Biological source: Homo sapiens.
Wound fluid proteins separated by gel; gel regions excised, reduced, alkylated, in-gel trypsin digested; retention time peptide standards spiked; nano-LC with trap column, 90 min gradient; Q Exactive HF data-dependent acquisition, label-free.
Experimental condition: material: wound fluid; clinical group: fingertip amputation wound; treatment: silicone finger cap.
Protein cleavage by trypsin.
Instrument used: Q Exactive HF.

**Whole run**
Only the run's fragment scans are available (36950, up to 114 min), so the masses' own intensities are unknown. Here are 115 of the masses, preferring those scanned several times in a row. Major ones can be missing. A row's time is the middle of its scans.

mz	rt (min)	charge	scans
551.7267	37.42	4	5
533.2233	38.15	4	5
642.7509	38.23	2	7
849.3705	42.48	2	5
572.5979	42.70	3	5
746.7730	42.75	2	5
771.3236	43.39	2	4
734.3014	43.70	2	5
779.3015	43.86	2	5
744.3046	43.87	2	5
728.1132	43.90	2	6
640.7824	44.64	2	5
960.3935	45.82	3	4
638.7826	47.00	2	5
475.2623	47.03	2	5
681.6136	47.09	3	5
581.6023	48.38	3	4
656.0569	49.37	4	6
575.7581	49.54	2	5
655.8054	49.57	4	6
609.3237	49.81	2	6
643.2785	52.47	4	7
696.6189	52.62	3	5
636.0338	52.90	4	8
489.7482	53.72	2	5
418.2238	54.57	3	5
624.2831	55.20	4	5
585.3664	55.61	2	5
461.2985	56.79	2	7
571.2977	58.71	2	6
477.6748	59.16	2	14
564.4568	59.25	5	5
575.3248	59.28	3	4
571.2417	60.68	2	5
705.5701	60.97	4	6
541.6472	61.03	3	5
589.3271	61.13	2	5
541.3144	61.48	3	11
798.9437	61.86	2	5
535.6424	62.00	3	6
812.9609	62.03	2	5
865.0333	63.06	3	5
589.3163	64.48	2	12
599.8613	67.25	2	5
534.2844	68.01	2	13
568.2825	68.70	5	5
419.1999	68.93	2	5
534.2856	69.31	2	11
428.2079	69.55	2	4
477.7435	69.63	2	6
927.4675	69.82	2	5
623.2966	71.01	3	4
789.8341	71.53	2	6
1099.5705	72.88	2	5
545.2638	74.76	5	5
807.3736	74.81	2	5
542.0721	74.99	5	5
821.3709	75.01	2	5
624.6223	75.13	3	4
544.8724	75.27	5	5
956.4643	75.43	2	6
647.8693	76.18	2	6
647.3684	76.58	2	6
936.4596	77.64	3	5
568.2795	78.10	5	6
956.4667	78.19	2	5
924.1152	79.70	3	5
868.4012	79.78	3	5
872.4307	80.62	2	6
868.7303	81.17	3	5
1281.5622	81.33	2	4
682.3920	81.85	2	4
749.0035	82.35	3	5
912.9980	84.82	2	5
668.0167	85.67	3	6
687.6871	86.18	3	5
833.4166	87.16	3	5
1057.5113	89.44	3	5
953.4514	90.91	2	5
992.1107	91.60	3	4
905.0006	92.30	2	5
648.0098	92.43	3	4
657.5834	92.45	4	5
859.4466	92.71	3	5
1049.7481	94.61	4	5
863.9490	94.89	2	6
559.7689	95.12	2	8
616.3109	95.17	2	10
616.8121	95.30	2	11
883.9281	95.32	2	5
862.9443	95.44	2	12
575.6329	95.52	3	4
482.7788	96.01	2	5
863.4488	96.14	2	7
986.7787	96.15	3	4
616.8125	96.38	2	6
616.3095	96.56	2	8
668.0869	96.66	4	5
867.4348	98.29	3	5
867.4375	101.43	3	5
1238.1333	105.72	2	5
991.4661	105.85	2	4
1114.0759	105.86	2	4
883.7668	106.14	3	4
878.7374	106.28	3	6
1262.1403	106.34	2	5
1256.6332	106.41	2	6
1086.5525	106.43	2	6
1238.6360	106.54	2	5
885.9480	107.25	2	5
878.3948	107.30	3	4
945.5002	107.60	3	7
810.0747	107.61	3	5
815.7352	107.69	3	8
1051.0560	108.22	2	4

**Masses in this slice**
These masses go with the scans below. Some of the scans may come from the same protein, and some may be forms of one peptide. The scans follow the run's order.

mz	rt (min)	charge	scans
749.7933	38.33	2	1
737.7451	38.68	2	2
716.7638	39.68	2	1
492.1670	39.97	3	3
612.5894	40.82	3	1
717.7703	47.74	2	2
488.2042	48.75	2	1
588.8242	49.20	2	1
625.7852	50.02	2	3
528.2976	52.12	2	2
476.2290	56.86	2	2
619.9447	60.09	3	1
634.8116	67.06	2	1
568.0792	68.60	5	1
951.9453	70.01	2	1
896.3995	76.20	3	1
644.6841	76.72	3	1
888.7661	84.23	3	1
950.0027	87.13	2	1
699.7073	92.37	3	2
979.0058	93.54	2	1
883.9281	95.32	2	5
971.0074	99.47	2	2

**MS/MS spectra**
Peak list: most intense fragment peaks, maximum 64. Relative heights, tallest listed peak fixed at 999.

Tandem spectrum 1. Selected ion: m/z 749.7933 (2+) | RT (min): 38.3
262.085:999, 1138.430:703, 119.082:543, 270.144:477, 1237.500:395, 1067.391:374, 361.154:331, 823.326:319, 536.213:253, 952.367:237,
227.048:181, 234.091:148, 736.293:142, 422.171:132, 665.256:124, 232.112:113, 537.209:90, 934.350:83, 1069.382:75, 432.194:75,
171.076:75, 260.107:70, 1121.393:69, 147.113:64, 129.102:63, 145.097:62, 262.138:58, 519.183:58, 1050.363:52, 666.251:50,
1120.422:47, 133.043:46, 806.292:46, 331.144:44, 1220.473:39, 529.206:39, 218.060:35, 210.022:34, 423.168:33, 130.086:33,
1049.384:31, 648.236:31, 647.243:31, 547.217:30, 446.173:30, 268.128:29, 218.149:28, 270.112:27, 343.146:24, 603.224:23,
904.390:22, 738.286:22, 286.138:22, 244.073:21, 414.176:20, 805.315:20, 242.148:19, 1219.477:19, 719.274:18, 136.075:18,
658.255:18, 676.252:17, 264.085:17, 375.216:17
Top candidate: TC[Carbamidomethyl]VADESAENC[Carbamidomethyl]DK
P(correct): 99%
Identified fragments:
262.085:999 b2, 1138.430:703 y10, 119.082:543 unknown, 270.144:477 unknown, 1237.500:395 y11, 1067.391:374 y9, 361.154:331 b3, 823.326:319 y7, 536.213:253 y4, 952.367:237 y8,
227.048:181 unknown, 234.091:148 a2, 736.293:142 y6, 422.171:132 y3, 665.256:124 y5, 232.112:113 int(C[Carbamidomethyl]V-CO), 537.209:90 unknown, 934.350:83 y8-H2O, 1069.382:75 unknown, 432.194:75 b4,
171.076:75 unknown, 260.107:70 int(C[Carbamidomethyl]V), 1121.393:69 unknown, 147.113:64 y1, 129.102:63 y1-H2O, 145.097:62 unknown, 262.138:58 y2, 519.183:58 y4-NH3, 1050.363:52 y9-NH3, 666.251:50 unknown,
1120.422:47 y10-H2O, 133.043:46 imm(C(cam)), 806.292:46 y7-NH3, 331.144:44 int(C[Carbamidomethyl]VA), 1220.473:39 y11-NH3, 529.206:39 b5-H2O, 218.060:35 unknown, 210.022:34 unknown, 423.168:33 unknown, 130.086:33 y1-NH3,
1049.384:31 y9-H2O, 648.236:31 unknown, 647.243:31 y5-H2O, 547.217:30 b5, 446.173:30 int(C[Carbamidomethyl]VAD), 268.128:29 unknown, 218.149:28 unknown, 270.112:27 unknown, 343.146:24 b3-H2O, 603.224:23 unknown,
904.390:22 unknown, 738.286:22 unknown, 286.138:22 int(VAD), 244.073:21 b2-H2O, 414.176:20 b4-H2O, 805.315:20 y7-H2O, 242.148:19 unknown, 1219.477:19 unknown, 719.274:18 unknown, 136.075:18 unknown,
658.255:18 b6-H2O, 676.252:17 unknown, 264.085:17 unknown, 375.216:17 unknown

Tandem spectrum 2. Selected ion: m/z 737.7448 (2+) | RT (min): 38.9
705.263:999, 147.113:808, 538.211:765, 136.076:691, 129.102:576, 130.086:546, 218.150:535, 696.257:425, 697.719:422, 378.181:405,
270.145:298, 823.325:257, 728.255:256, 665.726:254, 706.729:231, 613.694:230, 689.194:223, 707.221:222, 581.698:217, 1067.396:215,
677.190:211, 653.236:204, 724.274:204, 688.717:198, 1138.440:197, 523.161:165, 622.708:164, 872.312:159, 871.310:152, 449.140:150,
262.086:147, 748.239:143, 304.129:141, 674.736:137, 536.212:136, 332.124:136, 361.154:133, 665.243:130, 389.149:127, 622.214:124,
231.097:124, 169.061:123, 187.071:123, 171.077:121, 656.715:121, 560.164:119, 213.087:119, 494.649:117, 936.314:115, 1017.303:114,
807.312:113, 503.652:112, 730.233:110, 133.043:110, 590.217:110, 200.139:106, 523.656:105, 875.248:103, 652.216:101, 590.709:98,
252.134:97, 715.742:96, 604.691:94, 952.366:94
Top candidate: ETYGEM[Oxidation]ADC[Carbamidomethyl]C[Carbamidomethyl]AK, carrying an aluminium ion in place of three protons (+23.958 Da) at an undetermined site
P(correct): 90%
Identified fragments:
705.263:999 unknown, 147.113:808 y1, 538.211:765 y4, 136.076:691 imm(Y), 129.102:576 y1-H2O, 130.086:546 y1-NH3, 218.150:535 y2, 696.257:425 unknown, 697.719:422 unknown, 378.181:405 y3,
270.145:298 unknown, 823.325:257 unknown, 728.255:256 unknown, 665.726:254 unknown, 706.729:231 unknown, 613.694:230 y10-H2O²⁺, 689.194:223 unknown, 707.221:222 unknown, 581.698:217 unknown, 1067.396:215 unknown,
677.190:211 unknown, 653.236:204 y5, 724.274:204 y6, 688.717:198 unknown, 1138.440:197 unknown, 523.161:165 unknown, 622.708:164 y10²⁺, 872.312:159 y7+i, 871.310:152 y7, 449.140:150 unknown,
262.086:147 unknown, 748.239:143 unknown, 304.129:141 unknown, 674.736:137 unknown, 536.212:136 unknown, 332.124:136 unknown, 361.154:133 y3-NH3, 665.243:130 unknown, 389.149:127 unknown, 622.214:124 unknown,
231.097:124 b2, 169.061:123 unknown, 187.071:123 unknown, 171.077:121 unknown, 656.715:121 unknown, 560.164:119 unknown, 213.087:119 b2-H2O, 494.649:117 unknown, 936.314:115 unknown, 1017.303:114 unknown,
807.312:113 y7-CH4SO, 503.652:112 y8-H2O²⁺, 730.233:110 unknown, 133.043:110 imm(C(cam)), 590.217:110 unknown, 200.139:106 y2-H2O, 523.656:105 unknown, 875.248:103 unknown, 652.216:101 unknown, 590.709:98 unknown,
252.134:97 unknown, 715.742:96 unknown, 604.691:94 unknown, 952.366:94 unknown

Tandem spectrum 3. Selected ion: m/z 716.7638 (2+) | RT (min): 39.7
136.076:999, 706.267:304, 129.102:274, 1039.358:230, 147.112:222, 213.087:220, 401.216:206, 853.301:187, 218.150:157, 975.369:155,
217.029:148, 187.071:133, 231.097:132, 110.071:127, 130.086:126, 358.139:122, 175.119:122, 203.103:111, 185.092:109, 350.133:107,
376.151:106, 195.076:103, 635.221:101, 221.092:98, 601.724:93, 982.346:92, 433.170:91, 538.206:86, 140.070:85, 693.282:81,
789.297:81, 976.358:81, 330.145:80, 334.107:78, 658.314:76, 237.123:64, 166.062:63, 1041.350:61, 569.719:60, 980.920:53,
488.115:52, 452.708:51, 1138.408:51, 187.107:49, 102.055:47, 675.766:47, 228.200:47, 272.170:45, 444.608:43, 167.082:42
Compared with scan 2, this peptide measures about 41.96 Da lighter. The peaks in common include scan 2's b2, y1, y2 and y4. Moved by the same mass, divided by the ion's charge: that scan's y10²⁺ to 601.724.
Top candidate: ETYGEM[Oxidation]AD[Dehydrated]C[Carbamidomethyl]C[Carbamidomethyl]AK
P(correct): 90%
Identified fragments:
136.076:999 imm(Y), 706.267:304 y6, 129.102:274 y1-H2O, 1039.358:230 y9, 147.112:222 y1, 213.087:220 b2-H2O, 401.216:206 unknown, 853.301:187 y7, 218.150:157 y2, 975.369:155 y9-CH4SO,
217.029:148 unknown, 187.071:133 int(GE), 231.097:132 b2, 110.071:127 unknown, 130.086:126 y1-NH3, 358.139:122 unknown, 175.119:122 unknown, 203.103:111 a2, 185.092:109 unknown, 350.133:107 int(YGE),
376.151:106 b3-H2O, 195.076:103 unknown, 635.221:101 y5, 221.092:98 int(YG), 601.724:93 y10²⁺, 982.346:92 y8, 433.170:91 b4-H2O, 538.206:86 y4, 140.070:85 unknown, 693.282:81 unknown,
789.297:81 y7-CH4SO, 976.358:81 unknown, 330.145:80 unknown, 334.107:78 int(GEM[Oxidation]), 658.314:76 unknown, 237.123:64 unknown, 166.062:63 unknown, 1041.350:61 unknown, 569.719:60 y10-CH4SO²⁺, 980.920:53 unknown,
488.115:52 unknown, 452.708:51 unknown, 1138.408:51 unknown, 187.107:49 unknown, 102.055:47 a1, 675.766:47 unknown, 228.200:47 unknown, 272.170:45 unknown, 444.608:43 unknown, 167.082:42 unknown

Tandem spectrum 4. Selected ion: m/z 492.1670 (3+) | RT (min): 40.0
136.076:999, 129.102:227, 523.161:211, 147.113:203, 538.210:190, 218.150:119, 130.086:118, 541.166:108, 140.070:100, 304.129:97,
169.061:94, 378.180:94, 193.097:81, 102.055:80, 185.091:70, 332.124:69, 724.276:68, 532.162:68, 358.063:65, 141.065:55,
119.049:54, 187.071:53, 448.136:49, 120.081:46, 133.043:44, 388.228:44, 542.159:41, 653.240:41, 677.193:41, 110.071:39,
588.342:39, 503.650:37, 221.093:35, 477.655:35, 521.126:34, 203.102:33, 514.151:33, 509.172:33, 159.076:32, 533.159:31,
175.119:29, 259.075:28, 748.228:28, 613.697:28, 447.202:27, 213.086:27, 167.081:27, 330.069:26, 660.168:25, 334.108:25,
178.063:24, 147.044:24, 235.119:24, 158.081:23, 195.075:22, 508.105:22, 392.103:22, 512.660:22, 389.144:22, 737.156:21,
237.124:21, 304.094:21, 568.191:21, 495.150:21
The same neutral mass as scan 2, in a different charge state. A modification may sit on another residue here, which would move the fragments between the two sites. The peaks in common include scan 2's y1, y2, y3 and y4.
Top candidate: ETYGEM[Oxidation]ADC[Carbamidomethyl]C[Carbamidomethyl]AK and an aluminium ion in place of three protons (+23.958 Da), position not fixed by the fragments
P(correct): 90%
Identified fragments:
136.076:999 imm(Y), 129.102:227 y1-H2O, 523.161:211 unknown, 147.113:203 y1, 538.210:190 y4, 218.150:119 y2, 130.086:118 y1-NH3, 541.166:108 y9²⁺, 140.070:100 unknown, 304.129:97 unknown,
169.061:94 int(GE-H2O), 378.180:94 y3, 193.097:81 int(YG-CO), 102.055:80 a1, 185.091:70 unknown, 332.124:69 unknown, 724.276:68 unknown, 532.162:68 y9-H2O²⁺, 358.063:65 int(M[Oxidation]AD[Cation:Al]), 141.065:55 unknown,
119.049:54 unknown, 187.071:53 int(GE), 448.136:49 y7²⁺, 120.081:46 unknown, 133.043:44 imm(C(cam)), 388.228:44 unknown, 542.159:41 unknown, 653.240:41 unknown, 677.193:41 y5, 110.071:39 unknown,
588.342:39 unknown, 503.650:37 y8-H2O²⁺, 221.093:35 int(YG), 477.655:35 unknown, 521.126:34 unknown, 203.102:33 a2, 514.151:33 unknown, 509.172:33 y9-CH4SO²⁺, 159.076:32 int(GE-CO), 533.159:31 unknown,
175.119:29 unknown, 259.075:28 unknown, 748.228:28 y6, 613.697:28 y10-H2O²⁺, 447.202:27 unknown, 213.086:27 b2-H2O, 167.081:27 unknown, 330.069:26 unknown, 660.168:25 y5-NH3, 334.108:25 int(GEM[Oxidation]),
178.063:24 unknown, 147.044:24 unknown, 235.119:24 unknown, 158.081:23 unknown, 195.075:22 unknown, 508.105:22 unknown, 392.103:22 int(C[Carbamidomethyl]C[Carbamidomethyl]A), 512.660:22 y8²⁺, 389.144:22 unknown, 737.156:21 unknown,
237.124:21 unknown, 304.094:21 unknown, 568.191:21 unknown, 495.150:21 unknown

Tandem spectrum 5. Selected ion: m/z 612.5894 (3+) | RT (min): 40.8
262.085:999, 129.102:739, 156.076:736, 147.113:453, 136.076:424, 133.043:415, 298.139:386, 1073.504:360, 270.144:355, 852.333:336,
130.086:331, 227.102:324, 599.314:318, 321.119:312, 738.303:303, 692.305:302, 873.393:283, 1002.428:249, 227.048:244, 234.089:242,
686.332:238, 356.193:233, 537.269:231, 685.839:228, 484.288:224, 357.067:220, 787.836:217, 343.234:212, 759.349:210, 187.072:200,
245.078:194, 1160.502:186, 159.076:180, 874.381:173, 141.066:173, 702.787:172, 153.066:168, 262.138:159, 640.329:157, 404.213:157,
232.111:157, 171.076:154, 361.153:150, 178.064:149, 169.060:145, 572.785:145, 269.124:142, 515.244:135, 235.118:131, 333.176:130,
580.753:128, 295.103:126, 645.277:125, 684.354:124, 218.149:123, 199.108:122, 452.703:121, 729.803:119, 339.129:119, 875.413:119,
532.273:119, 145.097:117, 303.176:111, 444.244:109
Compared with scan 1, this peptide measures about 337.17 Da heavier. The peaks in common include scan 1's b2 and b3. Shifted by that mass: scan 1's y1 to 484.288 (y4 here), y2 to 599.314 (y5 here), y3 to 759.349 (y6 here), y4 to 873.393 (y7 here), y5 to 1002.428 (y8 here).
Top candidate: TC[Carbamidomethyl]VADESAENC[Carbamidomethyl]DKSLH
P(correct): 99%
Identified fragments:
262.085:999 b2, 129.102:739 unknown, 156.076:736 y1, 147.113:453 unknown, 136.076:424 unknown, 133.043:415 imm(C(cam)), 298.139:386 unknown, 1073.504:360 unknown, 270.144:355 unknown, 852.333:336 unknown,
130.086:331 unknown, 227.102:324 unknown, 599.314:318 y5, 321.119:312 unknown, 738.303:303 y13²⁺, 692.305:302 unknown, 873.393:283 y7, 1002.428:249 y8, 227.048:244 unknown, 234.089:242 a2,
686.332:238 unknown, 356.193:233 y3, 537.269:231 unknown, 685.839:228 unknown, 484.288:224 y4, 357.067:220 unknown, 787.836:217 y14²⁺, 343.234:212 unknown, 759.349:210 y6, 187.072:200 unknown,
245.078:194 unknown, 1160.502:186 y10, 159.076:180 unknown, 874.381:173 unknown, 141.066:173 unknown, 702.787:172 y12²⁺, 153.066:168 unknown, 262.138:159 unknown, 640.329:157 unknown, 404.213:157 unknown,
232.111:157 unknown, 171.076:154 unknown, 361.153:150 b3, 178.064:149 unknown, 169.060:145 unknown, 572.785:145 unknown, 269.124:142 unknown, 515.244:135 unknown, 235.118:131 unknown, 333.176:130 unknown,
580.753:128 y10²⁺, 295.103:126 unknown, 645.277:125 y11²⁺, 684.354:124 unknown, 218.149:123 unknown, 199.108:122 unknown, 452.703:121 unknown, 729.803:119 unknown, 339.129:119 unknown, 875.413:119 unknown,
532.273:119 unknown, 145.097:117 unknown, 303.176:111 unknown, 444.244:109 int(DKSL)

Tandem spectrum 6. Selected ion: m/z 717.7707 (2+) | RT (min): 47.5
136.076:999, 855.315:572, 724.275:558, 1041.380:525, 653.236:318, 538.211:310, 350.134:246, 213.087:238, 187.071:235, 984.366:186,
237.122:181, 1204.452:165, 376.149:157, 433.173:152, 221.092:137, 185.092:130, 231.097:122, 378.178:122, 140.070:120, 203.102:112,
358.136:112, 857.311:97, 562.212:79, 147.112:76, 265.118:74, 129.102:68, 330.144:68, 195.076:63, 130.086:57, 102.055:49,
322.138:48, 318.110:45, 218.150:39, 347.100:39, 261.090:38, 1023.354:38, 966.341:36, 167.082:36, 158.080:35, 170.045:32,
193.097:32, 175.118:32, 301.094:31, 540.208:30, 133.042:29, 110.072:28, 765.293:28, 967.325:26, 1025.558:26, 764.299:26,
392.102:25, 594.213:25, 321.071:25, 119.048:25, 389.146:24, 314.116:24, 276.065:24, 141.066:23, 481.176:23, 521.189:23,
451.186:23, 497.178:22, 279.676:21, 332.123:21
Relative to scan 3, this peptide measures about 2.01 Da heavier. Shared peaks include that scan's b2, y1, y2 and y4. Shifted by that mass: that scan's y7 to 855.315, y8 to 984.366, y9 to 1041.380.
Top candidate: ETYGEMADC[Carbamidomethyl]C[Carbamidomethyl]AK
P(correct): 99%
Identified fragments:
136.076:999 imm(Y), 855.315:572 y7, 724.275:558 y6, 1041.380:525 y9, 653.236:318 y5, 538.211:310 y4, 350.134:246 int(YGE), 213.087:238 b2-H2O, 187.071:235 int(GE), 984.366:186 y8,
237.122:181 int(TY-CO), 1204.452:165 y10, 376.149:157 b3-H2O, 433.173:152 b4-H2O, 221.092:137 int(YG), 185.092:130 unknown, 231.097:122 b2, 378.178:122 y3, 140.070:120 unknown, 203.102:112 a2,
358.136:112 unknown, 857.311:97 unknown, 562.212:79 b5-H2O, 147.112:76 y1, 265.118:74 int(TY), 129.102:68 y1-H2O, 330.144:68 unknown, 195.076:63 unknown, 130.086:57 y1-NH3, 102.055:49 a1,
322.138:48 int(TYG), 318.110:45 int(GEM), 218.150:39 y2, 347.100:39 int(ADC[Carbamidomethyl]), 261.090:38 int(EM), 1023.354:38 unknown, 966.341:36 y8-H2O, 167.082:36 unknown, 158.080:35 unknown, 170.045:32 unknown,
193.097:32 int(YG-CO), 175.118:32 unknown, 301.094:31 unknown, 540.208:30 unknown, 133.042:29 imm(C(cam)), 110.072:28 unknown, 765.293:28 unknown, 967.325:26 y8-NH3, 1025.558:26 unknown, 764.299:26 b7-H2O,
392.102:25 int(C[Carbamidomethyl]C[Carbamidomethyl]A), 594.213:25 y10-NH3²⁺, 321.071:25 int(C[Carbamidomethyl]C[Carbamidomethyl]), 119.048:25 unknown, 389.146:24 int(GEMA), 314.116:24 unknown, 276.065:24 int(DC[Carbamidomethyl]), 141.066:23 unknown, 481.176:23 int(YGEM), 521.189:23 y9²⁺,
451.186:23 b4, 497.178:22 unknown, 279.676:21 unknown, 332.123:21 int(YGE-H2O)

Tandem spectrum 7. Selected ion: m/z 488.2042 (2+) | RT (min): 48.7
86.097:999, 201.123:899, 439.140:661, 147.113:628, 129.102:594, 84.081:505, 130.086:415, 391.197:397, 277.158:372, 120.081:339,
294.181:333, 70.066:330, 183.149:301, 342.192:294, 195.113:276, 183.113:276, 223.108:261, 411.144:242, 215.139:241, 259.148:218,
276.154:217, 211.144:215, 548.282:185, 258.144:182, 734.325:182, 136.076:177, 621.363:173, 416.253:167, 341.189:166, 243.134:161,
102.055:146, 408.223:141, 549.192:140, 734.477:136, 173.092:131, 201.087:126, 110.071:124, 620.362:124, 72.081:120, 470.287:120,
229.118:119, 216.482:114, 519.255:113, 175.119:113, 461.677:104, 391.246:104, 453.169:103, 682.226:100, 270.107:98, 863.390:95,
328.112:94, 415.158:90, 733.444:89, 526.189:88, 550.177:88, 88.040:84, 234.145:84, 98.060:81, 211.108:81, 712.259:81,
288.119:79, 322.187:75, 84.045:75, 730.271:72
Top candidate: DLGEENFK + an aluminium ion in place of three protons (+23.958 Da) (site open)
P(correct): 90%
Identified fragments:
86.097:999 imm(L/I), 201.123:899 a2, 439.140:661 b4, 147.113:628 y1, 129.102:594 y1-H2O, 84.081:505 imm(K-NH3), 130.086:415 y1-NH3, 391.197:397 y3-NH3, 277.158:372 unknown, 120.081:339 imm(F),
294.181:333 y2, 70.066:330 unknown, 183.149:301 unknown, 342.192:294 unknown, 195.113:276 unknown, 183.113:276 unknown, 223.108:261 unknown, 411.144:242 a4, 215.139:241 unknown, 259.148:218 unknown,
276.154:217 unknown, 211.144:215 unknown, 548.282:185 unknown, 258.144:182 a3, 734.325:182 unknown, 136.076:177 unknown, 621.363:173 unknown, 416.253:167 unknown, 341.189:166 unknown, 243.134:161 unknown,
102.055:146 imm(E), 408.223:141 y3, 549.192:140 unknown, 734.477:136 unknown, 173.092:131 unknown, 201.087:126 unknown, 110.071:124 unknown, 620.362:124 unknown, 72.081:120 unknown, 470.287:120 unknown,
229.118:119 b2, 216.482:114 unknown, 519.255:113 y4-H2O, 175.119:113 unknown, 461.677:104 unknown, 391.246:104 unknown, 453.169:103 unknown, 682.226:100 b6, 270.107:98 unknown, 863.390:95 unknown,
328.112:94 unknown, 415.158:90 unknown, 733.444:89 unknown, 526.189:88 unknown, 550.177:88 b5-H2O, 88.040:84 a1, 234.145:84 unknown, 98.060:81 unknown, 211.108:81 b2-H2O, 712.259:81 unknown,
288.119:79 unknown, 322.187:75 unknown, 84.045:75 imm(E-H2O), 730.271:72 unknown

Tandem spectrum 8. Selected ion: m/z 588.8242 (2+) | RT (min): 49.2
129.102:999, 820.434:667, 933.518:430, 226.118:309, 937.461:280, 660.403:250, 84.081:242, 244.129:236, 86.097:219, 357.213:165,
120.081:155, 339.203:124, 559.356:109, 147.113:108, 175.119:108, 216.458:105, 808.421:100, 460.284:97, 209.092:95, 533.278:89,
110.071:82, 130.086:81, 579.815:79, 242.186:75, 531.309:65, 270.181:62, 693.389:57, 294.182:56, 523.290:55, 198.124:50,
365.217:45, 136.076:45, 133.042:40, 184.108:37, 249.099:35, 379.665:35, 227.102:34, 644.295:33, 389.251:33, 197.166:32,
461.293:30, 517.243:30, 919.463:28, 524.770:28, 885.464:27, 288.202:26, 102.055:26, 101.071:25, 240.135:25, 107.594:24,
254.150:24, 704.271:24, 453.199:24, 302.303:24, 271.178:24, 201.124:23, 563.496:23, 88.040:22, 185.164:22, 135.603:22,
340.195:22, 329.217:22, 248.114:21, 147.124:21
Top candidate: DKLC[Carbamidomethyl]TVATLR
P(correct): 99%
Identified fragments:
129.102:999 unknown, 820.434:667 y7, 933.518:430 y8, 226.118:309 b2-H2O, 937.461:280 unknown, 660.403:250 y6, 84.081:242 imm(K-NH3), 244.129:236 b2, 86.097:219 imm(L/I), 357.213:165 b3,
120.081:155 unknown, 339.203:124 b3-H2O, 559.356:109 y5, 147.113:108 unknown, 175.119:108 y1, 216.458:105 unknown, 808.421:100 unknown, 460.284:97 y4, 209.092:95 unknown, 533.278:89 unknown,
110.071:82 unknown, 130.086:81 unknown, 579.815:79 parent-H2O²⁺, 242.186:75 int(KL), 531.309:65 y9²⁺, 270.181:62 unknown, 693.389:57 unknown, 294.182:56 unknown, 523.290:55 unknown, 198.124:50 unknown,
365.217:45 unknown, 136.076:45 unknown, 133.042:40 imm(C(cam)), 184.108:37 unknown, 249.099:35 unknown, 379.665:35 unknown, 227.102:34 b2-NH3, 644.295:33 unknown, 389.251:33 y3, 197.166:32 unknown,
461.293:30 unknown, 517.243:30 b4, 919.463:28 unknown, 524.770:28 unknown, 885.464:27 unknown, 288.202:26 y2, 102.055:26 unknown, 101.071:25 unknown, 240.135:25 unknown, 107.594:24 unknown,
254.150:24 unknown, 704.271:24 unknown, 453.199:24 unknown, 302.303:24 unknown, 271.178:24 y2-NH3, 201.124:23 int(TV), 563.496:23 unknown, 88.040:22 a1, 185.164:22 unknown, 135.603:22 unknown,
340.195:22 unknown, 329.217:22 a3, 248.114:21 unknown, 147.124:21 unknown

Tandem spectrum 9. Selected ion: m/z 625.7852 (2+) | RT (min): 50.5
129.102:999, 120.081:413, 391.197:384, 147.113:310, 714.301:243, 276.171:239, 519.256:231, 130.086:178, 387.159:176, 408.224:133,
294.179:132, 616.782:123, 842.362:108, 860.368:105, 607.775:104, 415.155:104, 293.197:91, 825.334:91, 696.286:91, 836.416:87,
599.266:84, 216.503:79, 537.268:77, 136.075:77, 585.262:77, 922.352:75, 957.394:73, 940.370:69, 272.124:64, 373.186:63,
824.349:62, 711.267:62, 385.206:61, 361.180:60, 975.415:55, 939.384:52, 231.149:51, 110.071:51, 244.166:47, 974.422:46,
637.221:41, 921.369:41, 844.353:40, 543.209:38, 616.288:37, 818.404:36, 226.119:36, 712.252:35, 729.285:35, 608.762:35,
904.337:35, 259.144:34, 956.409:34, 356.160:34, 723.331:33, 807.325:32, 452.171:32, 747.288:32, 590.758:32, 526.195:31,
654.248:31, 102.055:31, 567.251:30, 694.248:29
Top candidate: no confident match

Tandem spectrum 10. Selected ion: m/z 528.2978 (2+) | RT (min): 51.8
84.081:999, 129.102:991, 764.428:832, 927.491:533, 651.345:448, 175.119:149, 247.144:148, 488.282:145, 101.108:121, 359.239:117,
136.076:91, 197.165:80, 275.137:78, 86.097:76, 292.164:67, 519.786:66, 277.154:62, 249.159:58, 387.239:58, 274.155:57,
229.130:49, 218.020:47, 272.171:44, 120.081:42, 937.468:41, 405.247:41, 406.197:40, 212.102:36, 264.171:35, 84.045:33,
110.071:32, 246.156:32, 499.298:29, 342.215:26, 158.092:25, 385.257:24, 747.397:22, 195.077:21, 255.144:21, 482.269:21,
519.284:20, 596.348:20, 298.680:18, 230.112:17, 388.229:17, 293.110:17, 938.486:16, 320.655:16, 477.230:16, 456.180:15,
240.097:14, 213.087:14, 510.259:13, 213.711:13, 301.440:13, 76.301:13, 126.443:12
Top candidate: KYLYEIAR
P(correct): 99%
Identified fragments:
84.081:999 imm(K-NH3), 129.102:991 unknown, 764.428:832 y6, 927.491:533 y7, 651.345:448 y5, 175.119:149 y1, 247.144:148 unknown, 488.282:145 y4, 101.108:121 a1, 359.239:117 y3,
136.076:91 imm(Y), 197.165:80 unknown, 275.137:78 b2-NH3, 86.097:76 imm(L/I), 292.164:67 b2, 519.786:66 parent-NH3²⁺, 277.154:62 int(YL), 249.159:58 int(YL-CO), 387.239:58 b3-H2O, 274.155:57 b2-H2O,
229.130:49 y2-NH3, 218.020:47 unknown, 272.171:44 unknown, 120.081:42 unknown, 937.468:41 unknown, 405.247:41 b3, 406.197:40 int(LYE), 212.102:36 unknown, 264.171:35 a2, 84.045:33 imm(E-H2O),
110.071:32 unknown, 246.156:32 y2, 499.298:29 unknown, 342.215:26 y3-NH3, 158.092:25 y1-NH3, 385.257:24 unknown, 747.397:22 y6-NH3, 195.077:21 unknown, 255.144:21 unknown, 482.269:21 unknown,
519.284:20 unknown, 596.348:20 unknown, 298.680:18 unknown, 230.112:17 unknown, 388.229:17 unknown, 293.110:17 int(YE), 938.486:16 unknown, 320.655:16 unknown, 477.230:16 int(YEIA), 456.180:15 unknown,
240.097:14 unknown, 213.087:14 unknown, 510.259:13 unknown, 213.711:13 unknown, 301.440:13 unknown, 76.301:13 unknown, 126.443:12 unknown

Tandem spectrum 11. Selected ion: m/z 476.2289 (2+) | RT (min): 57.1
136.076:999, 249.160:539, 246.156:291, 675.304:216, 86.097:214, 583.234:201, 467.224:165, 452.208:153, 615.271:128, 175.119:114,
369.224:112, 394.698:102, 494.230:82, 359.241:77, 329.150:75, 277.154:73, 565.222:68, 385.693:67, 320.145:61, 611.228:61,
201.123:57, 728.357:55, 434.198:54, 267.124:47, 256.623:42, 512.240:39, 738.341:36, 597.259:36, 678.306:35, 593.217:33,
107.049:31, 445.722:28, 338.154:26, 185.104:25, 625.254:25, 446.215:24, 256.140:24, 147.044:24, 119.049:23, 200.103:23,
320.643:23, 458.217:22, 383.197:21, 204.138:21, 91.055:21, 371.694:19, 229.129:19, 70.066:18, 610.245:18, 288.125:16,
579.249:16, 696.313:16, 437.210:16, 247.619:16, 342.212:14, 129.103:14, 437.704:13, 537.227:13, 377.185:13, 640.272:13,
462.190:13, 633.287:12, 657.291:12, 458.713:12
Relative to scan 10, this peptide measures about 104.14 Da lighter. Shared peaks include that scan's y1, y2 and y3.
Top candidate: YLYEIAR with an aluminium ion in place of three protons (+23.958 Da); the site is not settled
P(correct): 90%
Identified fragments:
136.076:999 imm(Y), 249.160:539 a2, 246.156:291 y2, 675.304:216 y5, 86.097:214 imm(L/I), 583.234:201 unknown, 467.224:165 parent-H2O²⁺, 452.208:153 unknown, 615.271:128 unknown, 175.119:114 y1,
369.224:112 unknown, 394.698:102 y6²⁺, 494.230:82 y4-H2O, 359.241:77 y3, 329.150:75 y5-H2O²⁺, 277.154:73 b2, 565.222:68 a4, 385.693:67 y6-H2O²⁺, 320.145:61 unknown, 611.228:61 unknown,
201.123:57 unknown, 728.357:55 unknown, 434.198:54 unknown, 267.124:47 unknown, 256.623:42 y4²⁺, 512.240:39 y4, 738.341:36 unknown, 597.259:36 unknown, 678.306:35 unknown, 593.217:33 b4,
107.049:31 unknown, 445.722:28 unknown, 338.154:26 y5²⁺, 185.104:25 unknown, 625.254:25 unknown, 446.215:24 unknown, 256.140:24 unknown, 147.044:24 unknown, 119.049:23 unknown, 200.103:23 unknown,
320.643:23 unknown, 458.217:22 unknown, 383.197:21 unknown, 204.138:21 unknown, 91.055:21 unknown, 371.694:19 unknown, 229.129:19 y2-NH3, 70.066:18 unknown, 610.245:18 unknown, 288.125:16 unknown,
579.249:16 unknown, 696.313:16 unknown, 437.210:16 unknown, 247.619:16 y4-H2O²⁺, 342.212:14 y3-NH3, 129.103:14 unknown, 437.704:13 unknown, 537.227:13 unknown, 377.185:13 unknown, 640.272:13 unknown,
462.190:13 unknown, 633.287:12 unknown, 657.291:12 y5-H2O, 458.713:12 unknown

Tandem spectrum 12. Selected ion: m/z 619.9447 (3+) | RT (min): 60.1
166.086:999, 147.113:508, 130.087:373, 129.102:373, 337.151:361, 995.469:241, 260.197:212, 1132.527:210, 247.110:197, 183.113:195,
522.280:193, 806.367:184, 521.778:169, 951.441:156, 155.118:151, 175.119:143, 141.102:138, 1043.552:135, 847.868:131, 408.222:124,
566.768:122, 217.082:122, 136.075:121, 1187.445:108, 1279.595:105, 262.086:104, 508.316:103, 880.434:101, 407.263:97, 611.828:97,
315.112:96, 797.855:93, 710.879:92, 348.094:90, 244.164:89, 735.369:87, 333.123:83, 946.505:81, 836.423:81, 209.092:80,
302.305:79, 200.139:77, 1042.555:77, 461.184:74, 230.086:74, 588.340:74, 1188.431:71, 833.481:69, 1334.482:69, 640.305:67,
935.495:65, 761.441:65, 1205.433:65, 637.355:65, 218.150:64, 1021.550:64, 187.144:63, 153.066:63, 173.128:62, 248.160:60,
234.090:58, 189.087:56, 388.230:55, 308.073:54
Top candidate: VM[Oxidation]C[Carbamidomethyl]TAFHDNEETFLK
P(correct): 99%
Identified fragments:
166.086:999 unknown, 147.113:508 y1, 130.087:373 y1-NH3, 129.102:373 y1-H2O, 337.151:361 unknown, 995.469:241 y8, 260.197:212 y2, 1132.527:210 y9, 247.110:197 b2, 183.113:195 b2-CH4SO,
522.280:193 unknown, 806.367:184 y13²⁺, 521.778:169 unknown, 951.441:156 unknown, 155.118:151 unknown, 175.119:143 unknown, 141.102:138 unknown, 1043.552:135 unknown, 847.868:131 unknown, 408.222:124 unknown,
566.768:122 y9²⁺, 217.082:122 unknown, 136.075:121 unknown, 1187.445:108 unknown, 1279.595:105 y10, 262.086:104 unknown, 508.316:103 y4, 880.434:101 y7, 407.263:97 y3, 611.828:97 unknown,
315.112:96 int(C[Carbamidomethyl]TA-H2O), 797.855:93 y13-NH3²⁺, 710.879:92 unknown, 348.094:90 unknown, 244.164:89 unknown, 735.369:87 unknown, 333.123:83 int(C[Carbamidomethyl]TA), 946.505:81 unknown, 836.423:81 unknown, 209.092:80 unknown,
302.305:79 unknown, 200.139:77 unknown, 1042.555:77 unknown, 461.184:74 unknown, 230.086:74 unknown, 588.340:74 unknown, 1188.431:71 unknown, 833.481:69 unknown, 1334.482:69 unknown, 640.305:67 y10²⁺,
935.495:65 unknown, 761.441:65 unknown, 1205.433:65 unknown, 637.355:65 y5, 218.150:64 unknown, 1021.550:64 unknown, 187.144:63 unknown, 153.066:63 unknown, 173.128:62 unknown, 248.160:60 unknown,
234.090:58 unknown, 189.087:56 unknown, 388.230:55 unknown, 308.073:54 unknown

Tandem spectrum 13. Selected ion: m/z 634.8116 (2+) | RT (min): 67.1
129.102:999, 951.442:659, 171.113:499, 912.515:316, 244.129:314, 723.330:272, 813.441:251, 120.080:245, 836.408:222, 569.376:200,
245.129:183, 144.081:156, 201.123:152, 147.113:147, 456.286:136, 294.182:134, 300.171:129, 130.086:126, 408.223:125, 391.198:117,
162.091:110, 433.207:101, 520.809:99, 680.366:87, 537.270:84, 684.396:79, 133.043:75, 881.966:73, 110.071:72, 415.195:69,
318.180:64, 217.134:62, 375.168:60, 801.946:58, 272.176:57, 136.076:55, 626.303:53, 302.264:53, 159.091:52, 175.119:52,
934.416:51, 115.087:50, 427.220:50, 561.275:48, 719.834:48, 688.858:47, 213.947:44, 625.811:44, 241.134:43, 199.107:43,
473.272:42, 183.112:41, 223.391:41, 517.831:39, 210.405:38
Relative to scan 7, this peptide measures about 293.21 Da heavier. Recurring here: that scan's y1, y2 and y3.
Top candidate: [Acetyl]-FKDLGEENFK
P(correct): 50%
Alternative assignments: FK[Acetyl]DLGEENFK 40%
The doubt is over which residue is modified.
Identified fragments, taking the likeliest candidate:
129.102:999 y1-H2O, 951.442:659 y8, 171.113:499 unknown, 912.515:316 unknown, 244.129:314 unknown, 723.330:272 y6, 813.441:251 unknown, 120.080:245 imm(F), 836.408:222 y7, 569.376:200 unknown,
245.129:183 unknown, 144.081:156 unknown, 201.123:152 unknown, 147.113:147 y1, 456.286:136 unknown, 294.182:134 y2, 300.171:129 b2-H2O, 130.086:126 y1-NH3, 408.223:125 y3, 391.198:117 y3-NH3,
162.091:110 a1, 433.207:101 b3, 520.809:99 unknown, 680.366:87 unknown, 537.270:84 y4, 684.396:79 unknown, 133.043:75 unknown, 881.966:73 unknown, 110.071:72 unknown, 415.195:69 b3-H2O,
318.180:64 b2, 217.134:62 unknown, 375.168:60 unknown, 801.946:58 unknown, 272.176:57 unknown, 136.076:55 unknown, 626.303:53 parent-NH3²⁺, 302.264:53 unknown, 159.091:52 unknown, 175.119:52 unknown,
934.416:51 y8-NH3, 115.087:50 unknown, 427.220:50 unknown, 561.275:48 unknown, 719.834:48 unknown, 688.858:47 unknown, 213.947:44 unknown, 625.811:44 parent-H2O²⁺, 241.134:43 unknown, 199.107:43 unknown,
473.272:42 unknown, 183.112:41 unknown, 223.391:41 unknown, 517.831:39 unknown, 210.405:38 unknown

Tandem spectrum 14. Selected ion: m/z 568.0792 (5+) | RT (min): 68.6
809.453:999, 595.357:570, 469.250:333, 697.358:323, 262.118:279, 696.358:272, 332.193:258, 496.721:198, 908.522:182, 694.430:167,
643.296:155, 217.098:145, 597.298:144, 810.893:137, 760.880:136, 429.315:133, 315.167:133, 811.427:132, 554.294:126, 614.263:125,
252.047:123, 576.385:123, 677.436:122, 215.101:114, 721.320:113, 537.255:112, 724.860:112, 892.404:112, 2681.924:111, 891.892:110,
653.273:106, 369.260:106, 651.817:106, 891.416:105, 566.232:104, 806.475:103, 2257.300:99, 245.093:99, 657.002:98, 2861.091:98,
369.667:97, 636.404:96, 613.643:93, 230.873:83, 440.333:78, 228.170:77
Top candidate: unassigned

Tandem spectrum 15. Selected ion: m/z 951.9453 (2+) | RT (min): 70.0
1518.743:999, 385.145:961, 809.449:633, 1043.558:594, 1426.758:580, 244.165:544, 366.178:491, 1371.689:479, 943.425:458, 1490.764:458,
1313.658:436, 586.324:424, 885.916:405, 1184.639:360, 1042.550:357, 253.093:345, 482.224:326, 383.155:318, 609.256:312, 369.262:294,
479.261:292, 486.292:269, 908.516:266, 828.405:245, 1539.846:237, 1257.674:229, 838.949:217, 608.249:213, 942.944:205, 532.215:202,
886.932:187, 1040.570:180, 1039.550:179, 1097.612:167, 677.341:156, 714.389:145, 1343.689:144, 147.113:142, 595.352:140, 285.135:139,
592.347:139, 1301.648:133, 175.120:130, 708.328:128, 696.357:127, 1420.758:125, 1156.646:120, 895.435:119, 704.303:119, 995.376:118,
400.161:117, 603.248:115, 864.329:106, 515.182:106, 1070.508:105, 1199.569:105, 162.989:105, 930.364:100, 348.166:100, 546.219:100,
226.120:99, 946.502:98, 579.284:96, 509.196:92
Top candidate: LVRPEVDVMC[Carbamidomethyl]TAFHDN
P(correct): 99%
Identified fragments:
1518.743:999 b13, 385.145:961 y3, 809.449:633 b7, 1043.558:594 unknown, 1426.758:580 unknown, 244.165:544 unknown, 366.178:491 unknown, 1371.689:479 b12, 943.425:458 parent-NH3²⁺, 1490.764:458 unknown,
1313.658:436 unknown, 586.324:424 unknown, 885.916:405 b15²⁺, 1184.639:360 unknown, 1042.550:357 unknown, 253.093:345 unknown, 482.224:326 unknown, 383.155:318 unknown, 609.256:312 unknown, 369.262:294 b3,
479.261:292 unknown, 486.292:269 unknown, 908.516:266 b8, 828.405:245 b14²⁺, 1539.846:237 unknown, 1257.674:229 unknown, 838.949:217 unknown, 608.249:213 unknown, 942.944:205 parent-H2O²⁺, 532.215:202 y4,
886.932:187 unknown, 1040.570:180 unknown, 1039.550:179 b9, 1097.612:167 unknown, 677.341:156 b12-H2O²⁺, 714.389:145 unknown, 1343.689:144 unknown, 147.113:142 unknown, 595.352:140 b5, 285.135:139 unknown,
592.347:139 unknown, 1301.648:133 unknown, 175.120:130 unknown, 708.328:128 unknown, 696.357:127 unknown, 1420.758:125 unknown, 1156.646:120 unknown, 895.435:119 unknown, 704.303:119 y6, 995.376:118 y8,
400.161:117 int(FHD), 603.248:115 y5, 864.329:106 y7, 515.182:106 y4-NH3, 1070.508:105 unknown, 1199.569:105 b10, 162.989:105 unknown, 930.364:100 unknown, 348.166:100 unknown, 546.219:100 unknown,
226.120:99 unknown, 946.502:98 unknown, 579.284:96 unknown, 509.196:92 unknown

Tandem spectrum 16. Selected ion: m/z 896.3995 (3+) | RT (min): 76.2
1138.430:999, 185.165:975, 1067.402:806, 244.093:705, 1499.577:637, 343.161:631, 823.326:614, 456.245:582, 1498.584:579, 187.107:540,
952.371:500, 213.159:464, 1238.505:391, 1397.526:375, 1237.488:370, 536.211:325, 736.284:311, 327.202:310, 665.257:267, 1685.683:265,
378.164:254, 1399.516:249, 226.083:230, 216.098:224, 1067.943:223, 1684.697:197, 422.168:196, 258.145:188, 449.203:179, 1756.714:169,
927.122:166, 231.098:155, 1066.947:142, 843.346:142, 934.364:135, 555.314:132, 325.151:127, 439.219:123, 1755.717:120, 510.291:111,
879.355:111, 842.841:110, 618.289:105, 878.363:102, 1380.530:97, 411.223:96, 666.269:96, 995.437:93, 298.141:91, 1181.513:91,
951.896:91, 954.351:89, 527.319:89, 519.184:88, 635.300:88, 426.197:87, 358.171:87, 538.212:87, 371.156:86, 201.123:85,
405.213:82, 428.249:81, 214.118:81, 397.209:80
Compared with scan 1, this peptide measures about 1188.60 Da heavier. Shared peaks include that scan's y4, y5, y6, y7, y8, y9, y10 and y11.
Top candidate: LVNEVTEFAK[Carboxymethyl]TC[Carbamidomethyl]VADESAENC[Carbamidomethyl]DK
P(correct): 75%
Identified fragments:
1138.430:999 y10, 185.165:975 a2, 1067.402:806 y9, 244.093:705 int(NE), 1499.577:637 y13+i, 343.161:631 int(VNE), 823.326:614 y7, 456.245:582 b4, 1498.584:579 y13, 187.107:540 unknown,
952.371:500 y8, 213.159:464 b2, 1238.505:391 unknown, 1397.526:375 y12, 1237.488:370 y11, 536.211:325 y4, 736.284:311 y6, 327.202:310 b3, 665.257:267 y5, 1685.683:265 unknown,
378.164:254 int(TEF), 1399.516:249 unknown, 226.083:230 int(NE-H2O), 216.098:224 int(NE-CO), 1067.943:223 unknown, 1684.697:197 y14, 422.168:196 y3, 258.145:188 int(AK[Carboxymethyl]), 449.203:179 int(TEFA), 1756.714:169 y15+i,
927.122:166 unknown, 231.098:155 int(TE), 1066.947:142 y18²⁺, 843.346:142 y14²⁺+i, 934.364:135 y8-H2O, 555.314:132 b5, 325.151:127 int(VNE-H2O), 439.219:123 b4-NH3, 1755.717:120 y15, 510.291:111 unknown,
879.355:111 unknown, 842.841:110 y14²⁺, 618.289:105 unknown, 878.363:102 y15²⁺, 1380.530:97 unknown, 411.223:96 unknown, 666.269:96 unknown, 995.437:93 unknown, 298.141:91 unknown, 1181.513:91 unknown,
951.896:91 y16²⁺, 954.351:89 unknown, 527.319:89 a5, 519.184:88 y4-NH3, 635.300:88 unknown, 426.197:87 unknown, 358.171:87 unknown, 538.212:87 unknown, 371.156:86 unknown, 201.123:85 int(VT),
405.213:82 int(FAK[Carboxymethyl]), 428.249:81 a4, 214.118:81 int(VN), 397.209:80 unknown

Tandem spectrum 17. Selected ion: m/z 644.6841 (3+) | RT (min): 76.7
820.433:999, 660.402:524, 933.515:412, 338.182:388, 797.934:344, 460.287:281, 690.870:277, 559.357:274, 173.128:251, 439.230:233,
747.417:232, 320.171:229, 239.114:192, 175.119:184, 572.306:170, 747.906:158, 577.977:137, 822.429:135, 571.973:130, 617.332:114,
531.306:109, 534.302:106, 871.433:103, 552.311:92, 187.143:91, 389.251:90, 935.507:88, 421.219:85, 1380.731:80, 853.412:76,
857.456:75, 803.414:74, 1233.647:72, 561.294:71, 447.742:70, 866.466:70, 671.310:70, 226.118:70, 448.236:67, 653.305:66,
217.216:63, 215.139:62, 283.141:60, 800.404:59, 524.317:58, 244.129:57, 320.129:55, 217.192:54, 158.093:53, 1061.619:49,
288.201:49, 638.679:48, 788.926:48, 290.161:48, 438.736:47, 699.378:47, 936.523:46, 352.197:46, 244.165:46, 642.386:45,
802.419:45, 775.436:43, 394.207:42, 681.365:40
Relative to scan 8, this peptide measures about 755.40 Da heavier. Recurring here: scan 8's y2, y3, y4, y5, y6, y7, y8 and y9²⁺.
Top candidate: SLHTLFGDKLC[Carbamidomethyl]TVATLR
P(correct): 99%
Identified fragments:
820.433:999 y7, 660.402:524 y6, 933.515:412 y8, 338.182:388 b3, 797.934:344 y14²⁺, 460.287:281 y4, 690.870:277 y12²⁺, 559.357:274 y5, 173.128:251 a2, 439.230:233 b4,
747.417:232 y13²⁺, 320.171:229 b3-H2O, 239.114:192 int(HT), 175.119:184 y1, 572.306:170 unknown, 747.906:158 unknown, 577.977:137 y15³⁺, 822.429:135 unknown, 571.973:130 unknown, 617.332:114 y11²⁺,
531.306:109 y9²⁺, 534.302:106 b5-H2O, 871.433:103 b8, 552.311:92 b5, 187.143:91 int(TL-CO), 389.251:90 y3, 935.507:88 unknown, 421.219:85 b4-H2O, 1380.731:80 y12, 853.412:76 b8-H2O,
857.456:75 y15-H2O²⁺, 803.414:74 y7-NH3, 1233.647:72 y11, 561.294:71 unknown, 447.742:70 unknown, 866.466:70 y15²⁺, 671.310:70 unknown, 226.118:70 unknown, 448.236:67 unknown, 653.305:66 unknown,
217.216:63 unknown, 215.139:62 int(TL), 283.141:60 unknown, 800.404:59 unknown, 524.317:58 a5, 244.129:57 int(DK), 320.129:55 unknown, 217.192:54 unknown, 158.093:53 y1-NH3, 1061.619:49 y9,
288.201:49 y2, 638.679:48 parent-H2O³⁺, 788.926:48 y14-H2O²⁺, 290.161:48 unknown, 438.736:47 unknown, 699.378:47 b6, 936.523:46 unknown, 352.197:46 int(LHT), 244.165:46 unknown, 642.386:45 y6-H2O,
802.419:45 y7-H2O, 775.436:43 unknown, 394.207:42 unknown, 681.365:40 b6-H2O

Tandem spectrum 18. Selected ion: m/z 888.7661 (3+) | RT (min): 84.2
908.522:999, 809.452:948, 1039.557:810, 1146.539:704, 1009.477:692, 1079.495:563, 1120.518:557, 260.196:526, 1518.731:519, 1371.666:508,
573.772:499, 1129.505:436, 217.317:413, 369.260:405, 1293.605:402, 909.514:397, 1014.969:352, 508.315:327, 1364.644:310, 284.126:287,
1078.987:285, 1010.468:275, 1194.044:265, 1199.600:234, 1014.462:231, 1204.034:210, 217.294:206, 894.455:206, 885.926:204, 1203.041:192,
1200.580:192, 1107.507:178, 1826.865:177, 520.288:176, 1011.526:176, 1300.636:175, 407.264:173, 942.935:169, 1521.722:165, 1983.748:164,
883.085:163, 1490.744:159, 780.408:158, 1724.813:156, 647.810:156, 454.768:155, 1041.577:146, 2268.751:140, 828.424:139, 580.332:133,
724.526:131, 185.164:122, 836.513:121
Compared with scan 15, the neutral mass is about 761.40 Da heavier. Recurring here: scan 15's b3, b7, b8, b9, b12, b13 and b15²⁺. Shifted by that mass: that scan's y3 to 1146.539 (y9 here), y4 to 1293.605 (y10 here), y5 to 1364.644 (y11 here).
Top candidate: LVRPEVDVMC[Carbamidomethyl]TAFHDNE[Methyl]ETFLK
P(correct): 75%
Alternative assignments: LVRPEVDVMC[Carbamidomethyl]TAFHDNEE[Methyl]TFLK 10%
The doubt is over which residue is modified.
Identified fragments, taking the likeliest candidate:
908.522:999 b8, 809.452:948 b7, 1039.557:810 b9, 1146.539:704 y9, 1009.477:692 y8, 1079.495:563 b18²⁺+i, 1120.518:557 b19-H2O²⁺, 260.196:526 y2, 1518.731:519 b13, 1371.666:508 b12,
573.772:499 y9²⁺, 1129.505:436 b19²⁺, 217.317:413 unknown, 369.260:405 b3, 1293.605:402 y10, 909.514:397 unknown, 1014.969:352 b17²⁺+i, 508.315:327 y4, 1364.644:310 y11, 284.126:287 unknown,
1078.987:285 b18²⁺, 1010.468:275 unknown, 1194.044:265 b20-H2O²⁺, 1199.600:234 b10, 1014.462:231 b17²⁺, 1204.034:210 unknown, 217.294:206 unknown, 894.455:206 y7, 885.926:204 b15²⁺, 1203.041:192 b20²⁺,
1200.580:192 unknown, 1107.507:178 unknown, 1826.865:177 unknown, 520.288:176 b9²⁺, 1011.526:176 unknown, 1300.636:175 b11, 407.264:173 y3, 942.935:169 b16²⁺, 1521.722:165 unknown, 1983.748:164 unknown,
883.085:163 parent-NH3³⁺, 1490.744:159 a13, 780.408:158 y6, 1724.813:156 unknown, 647.810:156 unknown, 454.768:155 b8²⁺, 1041.577:146 unknown, 2268.751:140 unknown, 828.424:139 unknown, 580.332:133 unknown,
724.526:131 unknown, 185.164:122 a2, 836.513:121 unknown

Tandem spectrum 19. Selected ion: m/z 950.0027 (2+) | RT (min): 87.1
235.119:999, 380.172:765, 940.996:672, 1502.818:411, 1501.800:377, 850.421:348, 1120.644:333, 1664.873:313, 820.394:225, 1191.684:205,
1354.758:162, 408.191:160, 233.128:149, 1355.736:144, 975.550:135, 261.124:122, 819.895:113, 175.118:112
Top candidate: HPYFYAPELLFFAKR
P(correct): 90%
Identified fragments:
235.119:999 b2, 380.172:765 b3-H2O, 940.996:672 parent-H2O²⁺, 1502.818:411 unknown, 1501.800:377 y12, 850.421:348 unknown, 1120.644:333 y9, 1664.873:313 y13, 820.394:225 unknown, 1191.684:205 y10,
1354.758:162 unknown, 408.191:160 int(PYF), 233.128:149 int(PY-CO), 1355.736:144 unknown, 975.550:135 unknown, 261.124:122 int(PY), 819.895:113 unknown, 175.118:112 y1

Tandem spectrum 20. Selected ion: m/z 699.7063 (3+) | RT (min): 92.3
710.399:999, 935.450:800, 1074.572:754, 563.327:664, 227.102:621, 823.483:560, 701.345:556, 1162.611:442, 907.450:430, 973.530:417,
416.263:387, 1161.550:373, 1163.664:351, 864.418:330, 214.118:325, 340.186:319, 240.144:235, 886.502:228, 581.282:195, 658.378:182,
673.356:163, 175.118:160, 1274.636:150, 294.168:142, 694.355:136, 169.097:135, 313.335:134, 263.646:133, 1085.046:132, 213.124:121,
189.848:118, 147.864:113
Top candidate: RHPYFYAPELLFFAK[Acetyl]R
P(correct): 90%
Identified fragments:
710.399:999 y5, 935.450:800 b7, 1074.572:754 unknown, 563.327:664 y4, 227.102:621 int(PE), 823.483:560 y6, 701.345:556 b5, 1162.611:442 unknown, 907.450:430 unknown, 973.530:417 unknown,
416.263:387 y3, 1161.550:373 b9, 1163.664:351 unknown, 864.418:330 b6, 214.118:325 unknown, 340.186:319 int(PEL), 240.144:235 unknown, 886.502:228 unknown, 581.282:195 b9²⁺, 658.378:182 unknown,
673.356:163 a5, 175.118:160 y1, 1274.636:150 b10, 294.168:142 b2, 694.355:136 b11²⁺, 169.097:135 int(AP), 313.335:134 unknown, 263.646:133 unknown, 1085.046:132 unknown, 213.124:121 unknown,
189.848:118 unknown, 147.864:113 unknown

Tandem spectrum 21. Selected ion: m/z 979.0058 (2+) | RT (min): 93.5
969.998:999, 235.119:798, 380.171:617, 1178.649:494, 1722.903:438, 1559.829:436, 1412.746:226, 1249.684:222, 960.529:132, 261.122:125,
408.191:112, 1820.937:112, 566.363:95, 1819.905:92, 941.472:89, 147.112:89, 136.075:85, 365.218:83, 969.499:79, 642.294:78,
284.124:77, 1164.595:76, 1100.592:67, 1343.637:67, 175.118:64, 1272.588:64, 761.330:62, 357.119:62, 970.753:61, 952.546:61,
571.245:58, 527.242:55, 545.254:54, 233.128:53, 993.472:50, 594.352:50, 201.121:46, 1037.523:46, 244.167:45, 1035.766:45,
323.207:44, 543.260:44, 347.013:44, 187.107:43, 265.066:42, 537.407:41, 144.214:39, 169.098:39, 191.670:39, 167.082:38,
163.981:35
Compared with scan 19, the neutral mass is about 58.01 Da heavier. Shared peaks include scan 19's b2 and y1. Shifted by that mass: that scan's y9 to 1178.649, y10 to 1249.684, y12 to 1559.829, y13 to 1722.903.
Top candidate: HPYFYAPELLFFAK[Carboxymethyl]R
P(correct): 65%
Identified fragments:
969.998:999 parent-H2O²⁺, 235.119:798 b2, 380.171:617 b3-H2O, 1178.649:494 y9, 1722.903:438 y13, 1559.829:436 y12, 1412.746:226 y11, 1249.684:222 y10, 960.529:132 unknown, 261.122:125 int(PY),
408.191:112 int(PYF), 1820.937:112 unknown, 566.363:95 unknown, 1819.905:92 unknown, 941.472:89 unknown, 147.112:89 unknown, 136.075:85 imm(Y), 365.218:83 unknown, 969.499:79 unknown, 642.294:78 int(PYFYA),
284.124:77 unknown, 1164.595:76 unknown, 1100.592:67 unknown, 1343.637:67 unknown, 175.118:64 y1, 1272.588:64 unknown, 761.330:62 b6-H2O, 357.119:62 unknown, 970.753:61 unknown, 952.546:61 y7,
571.245:58 unknown, 527.242:55 b4-H2O, 545.254:54 b4, 233.128:53 int(PY-CO), 993.472:50 unknown, 594.352:50 unknown, 201.121:46 unknown, 1037.523:46 unknown, 244.167:45 unknown, 1035.766:45 unknown,
323.207:44 unknown, 543.260:44 unknown, 347.013:44 unknown, 187.107:43 unknown, 265.066:42 unknown, 537.407:41 unknown, 144.214:39 unknown, 169.098:39 int(AP), 191.670:39 unknown, 167.082:38 unknown,
163.981:35 unknown

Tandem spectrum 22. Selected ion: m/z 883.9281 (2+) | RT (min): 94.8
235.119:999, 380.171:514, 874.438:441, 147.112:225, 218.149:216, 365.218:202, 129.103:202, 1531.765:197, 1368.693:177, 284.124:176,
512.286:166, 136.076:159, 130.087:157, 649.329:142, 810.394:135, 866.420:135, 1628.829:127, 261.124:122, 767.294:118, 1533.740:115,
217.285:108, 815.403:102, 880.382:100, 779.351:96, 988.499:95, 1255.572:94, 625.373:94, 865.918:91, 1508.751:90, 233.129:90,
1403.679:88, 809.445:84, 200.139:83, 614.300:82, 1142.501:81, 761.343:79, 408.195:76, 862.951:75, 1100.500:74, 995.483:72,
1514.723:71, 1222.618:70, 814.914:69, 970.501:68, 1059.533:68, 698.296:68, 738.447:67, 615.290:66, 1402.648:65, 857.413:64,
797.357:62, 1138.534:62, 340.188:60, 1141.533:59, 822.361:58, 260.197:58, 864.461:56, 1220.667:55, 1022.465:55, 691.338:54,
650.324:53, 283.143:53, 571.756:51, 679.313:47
Relative to scan 19, the neutral mass is about 132.15 Da lighter. Shared peaks include scan 19's b2. Shifted by that mass: that scan's y9 to 988.499 (y8 here), y10 to 1059.533 (y9 here).
Top candidate: HPYFYAPELLFFAK + an aluminium ion in place of three protons (+23.958 Da) (site open)
P(correct): 90%
Identified fragments:
235.119:999 b2, 380.171:514 b3-H2O, 874.438:441 y7-NH3, 147.112:225 y1, 218.149:216 y2, 365.218:202 y3, 129.103:202 y1-H2O, 1531.765:197 unknown, 1368.693:177 unknown, 284.124:176 unknown,
512.286:166 y4, 136.076:159 imm(Y), 130.087:157 y1-NH3, 649.329:142 unknown, 810.394:135 unknown, 866.420:135 unknown, 1628.829:127 unknown, 261.124:122 int(PY), 767.294:118 unknown, 1533.740:115 unknown,
217.285:108 unknown, 815.403:102 y13²⁺, 880.382:100 unknown, 779.351:96 b6, 988.499:95 y8, 1255.572:94 b10, 625.373:94 y5, 865.918:91 unknown, 1508.751:90 unknown, 233.129:90 int(PY-CO),
1403.679:88 unknown, 809.445:84 unknown, 200.139:83 y2-H2O, 614.300:82 unknown, 1142.501:81 b9, 761.343:79 b6-H2O, 408.195:76 unknown, 862.951:75 unknown, 1100.500:74 unknown, 995.483:72 unknown,
1514.723:71 y12-H2O, 1222.618:70 y10, 814.914:69 unknown, 970.501:68 y8-H2O, 1059.533:68 y9, 698.296:68 unknown, 738.447:67 y6, 615.290:66 unknown, 1402.648:65 b11, 857.413:64 unknown,
797.357:62 unknown, 1138.534:62 unknown, 340.188:60 unknown, 1141.533:59 unknown, 822.361:58 unknown, 260.197:58 unknown, 864.461:56 unknown, 1220.667:55 unknown, 1022.465:55 unknown, 691.338:54 unknown,
650.324:53 unknown, 283.143:53 unknown, 571.756:51 b9²⁺, 679.313:47 unknown

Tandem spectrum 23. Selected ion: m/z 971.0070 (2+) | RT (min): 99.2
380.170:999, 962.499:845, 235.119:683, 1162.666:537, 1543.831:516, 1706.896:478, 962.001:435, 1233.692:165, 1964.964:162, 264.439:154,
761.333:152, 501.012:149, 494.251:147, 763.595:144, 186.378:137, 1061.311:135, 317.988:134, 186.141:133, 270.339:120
Top candidate: HPYFYAPELLFFAK[Acetyl]R
P(correct): 35%
Identified fragments:
380.170:999 b3-H2O, 962.499:845 parent-NH3²⁺, 235.119:683 b2, 1162.666:537 y9, 1543.831:516 y12, 1706.896:478 y13, 962.001:435 parent-H2O²⁺, 1233.692:165 y10, 1964.964:162 unknown, 264.439:154 unknown,
761.333:152 unknown, 501.012:149 unknown, 494.251:147 unknown, 763.595:144 unknown, 186.378:137 unknown, 1061.311:135 unknown, 317.988:134 unknown, 186.141:133 unknown, 270.339:120 unknown

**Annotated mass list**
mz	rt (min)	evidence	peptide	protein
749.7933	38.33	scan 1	TC[Carbamidomethyl]VADESAENC[Carbamidomethyl]DK	ALB
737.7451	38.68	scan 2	ETYGEM[Oxidation]ADC[Carbamidomethyl]C[Carbamidomethyl]AK plus an aluminium ion in place of three protons (+23.958 Da), site not determined	ALB
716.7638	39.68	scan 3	ETYGEM[Oxidation]AD[Dehydrated]C[Carbamidomethyl]C[Carbamidomethyl]AK	ALB
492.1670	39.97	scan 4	ETYGEM[Oxidation]ADC[Carbamidomethyl]C[Carbamidomethyl]AK with an aluminium ion in place of three protons (+23.958 Da); the site is not settled	ALB
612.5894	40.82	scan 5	TC[Carbamidomethyl]VADESAENC[Carbamidomethyl]DKSLH	ALB
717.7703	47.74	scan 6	ETYGEMADC[Carbamidomethyl]C[Carbamidomethyl]AK	ALB
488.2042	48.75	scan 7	DLGEENFK, carrying an aluminium ion in place of three protons (+23.958 Da) at an undetermined site	ALB
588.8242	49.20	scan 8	DKLC[Carbamidomethyl]TVATLR	ALB
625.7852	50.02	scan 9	not assigned	-
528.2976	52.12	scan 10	KYLYEIAR	ALB
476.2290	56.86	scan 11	YLYEIAR + an aluminium ion in place of three protons (+23.958 Da) (site open)	ALB
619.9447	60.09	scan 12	VM[Oxidation]C[Carbamidomethyl]TAFHDNEETFLK	ALB
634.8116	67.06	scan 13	[Acetyl]-FKDLGEENFK (site uncertain)	ALB
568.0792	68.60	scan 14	not assigned	-
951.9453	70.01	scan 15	LVRPEVDVMC[Carbamidomethyl]TAFHDN	ALB
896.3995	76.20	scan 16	LVNEVTEFAK[Carboxymethyl]TC[Carbamidomethyl]VADESAENC[Carbamidomethyl]DK (uncertain)	ALB, if the peptide is right
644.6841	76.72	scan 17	SLHTLFGDKLC[Carbamidomethyl]TVATLR	ALB
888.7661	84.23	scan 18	LVRPEVDVMC[Carbamidomethyl]TAFHDNE[Methyl]ETFLK (site uncertain)	ALB
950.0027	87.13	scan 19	HPYFYAPELLFFAKR	ALB
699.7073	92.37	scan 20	RHPYFYAPELLFFAK[Acetyl]R	ALB
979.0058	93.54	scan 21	HPYFYAPELLFFAK[Carboxymethyl]R (uncertain)	ALB, if the peptide is right
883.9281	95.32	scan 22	HPYFYAPELLFFAK and an aluminium ion in place of three protons (+23.958 Da), position not fixed by the fragments	ALB
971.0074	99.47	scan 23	HPYFYAPELLFFAK[Acetyl]R (only a guess)	ALB, if the peptide is right

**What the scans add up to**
- Scans 1, 2, 3, 4, 5, 6, 7, 8, 10, 11, 12, 13, 15, 17, 18, 19, 20 and 22: 15 peptides of Albumin (ALB, P02768). These scans cover residues 35-44, 76-117 and 139-184 of its 609 residues. Scans 16, 21 and 23 may belong here too.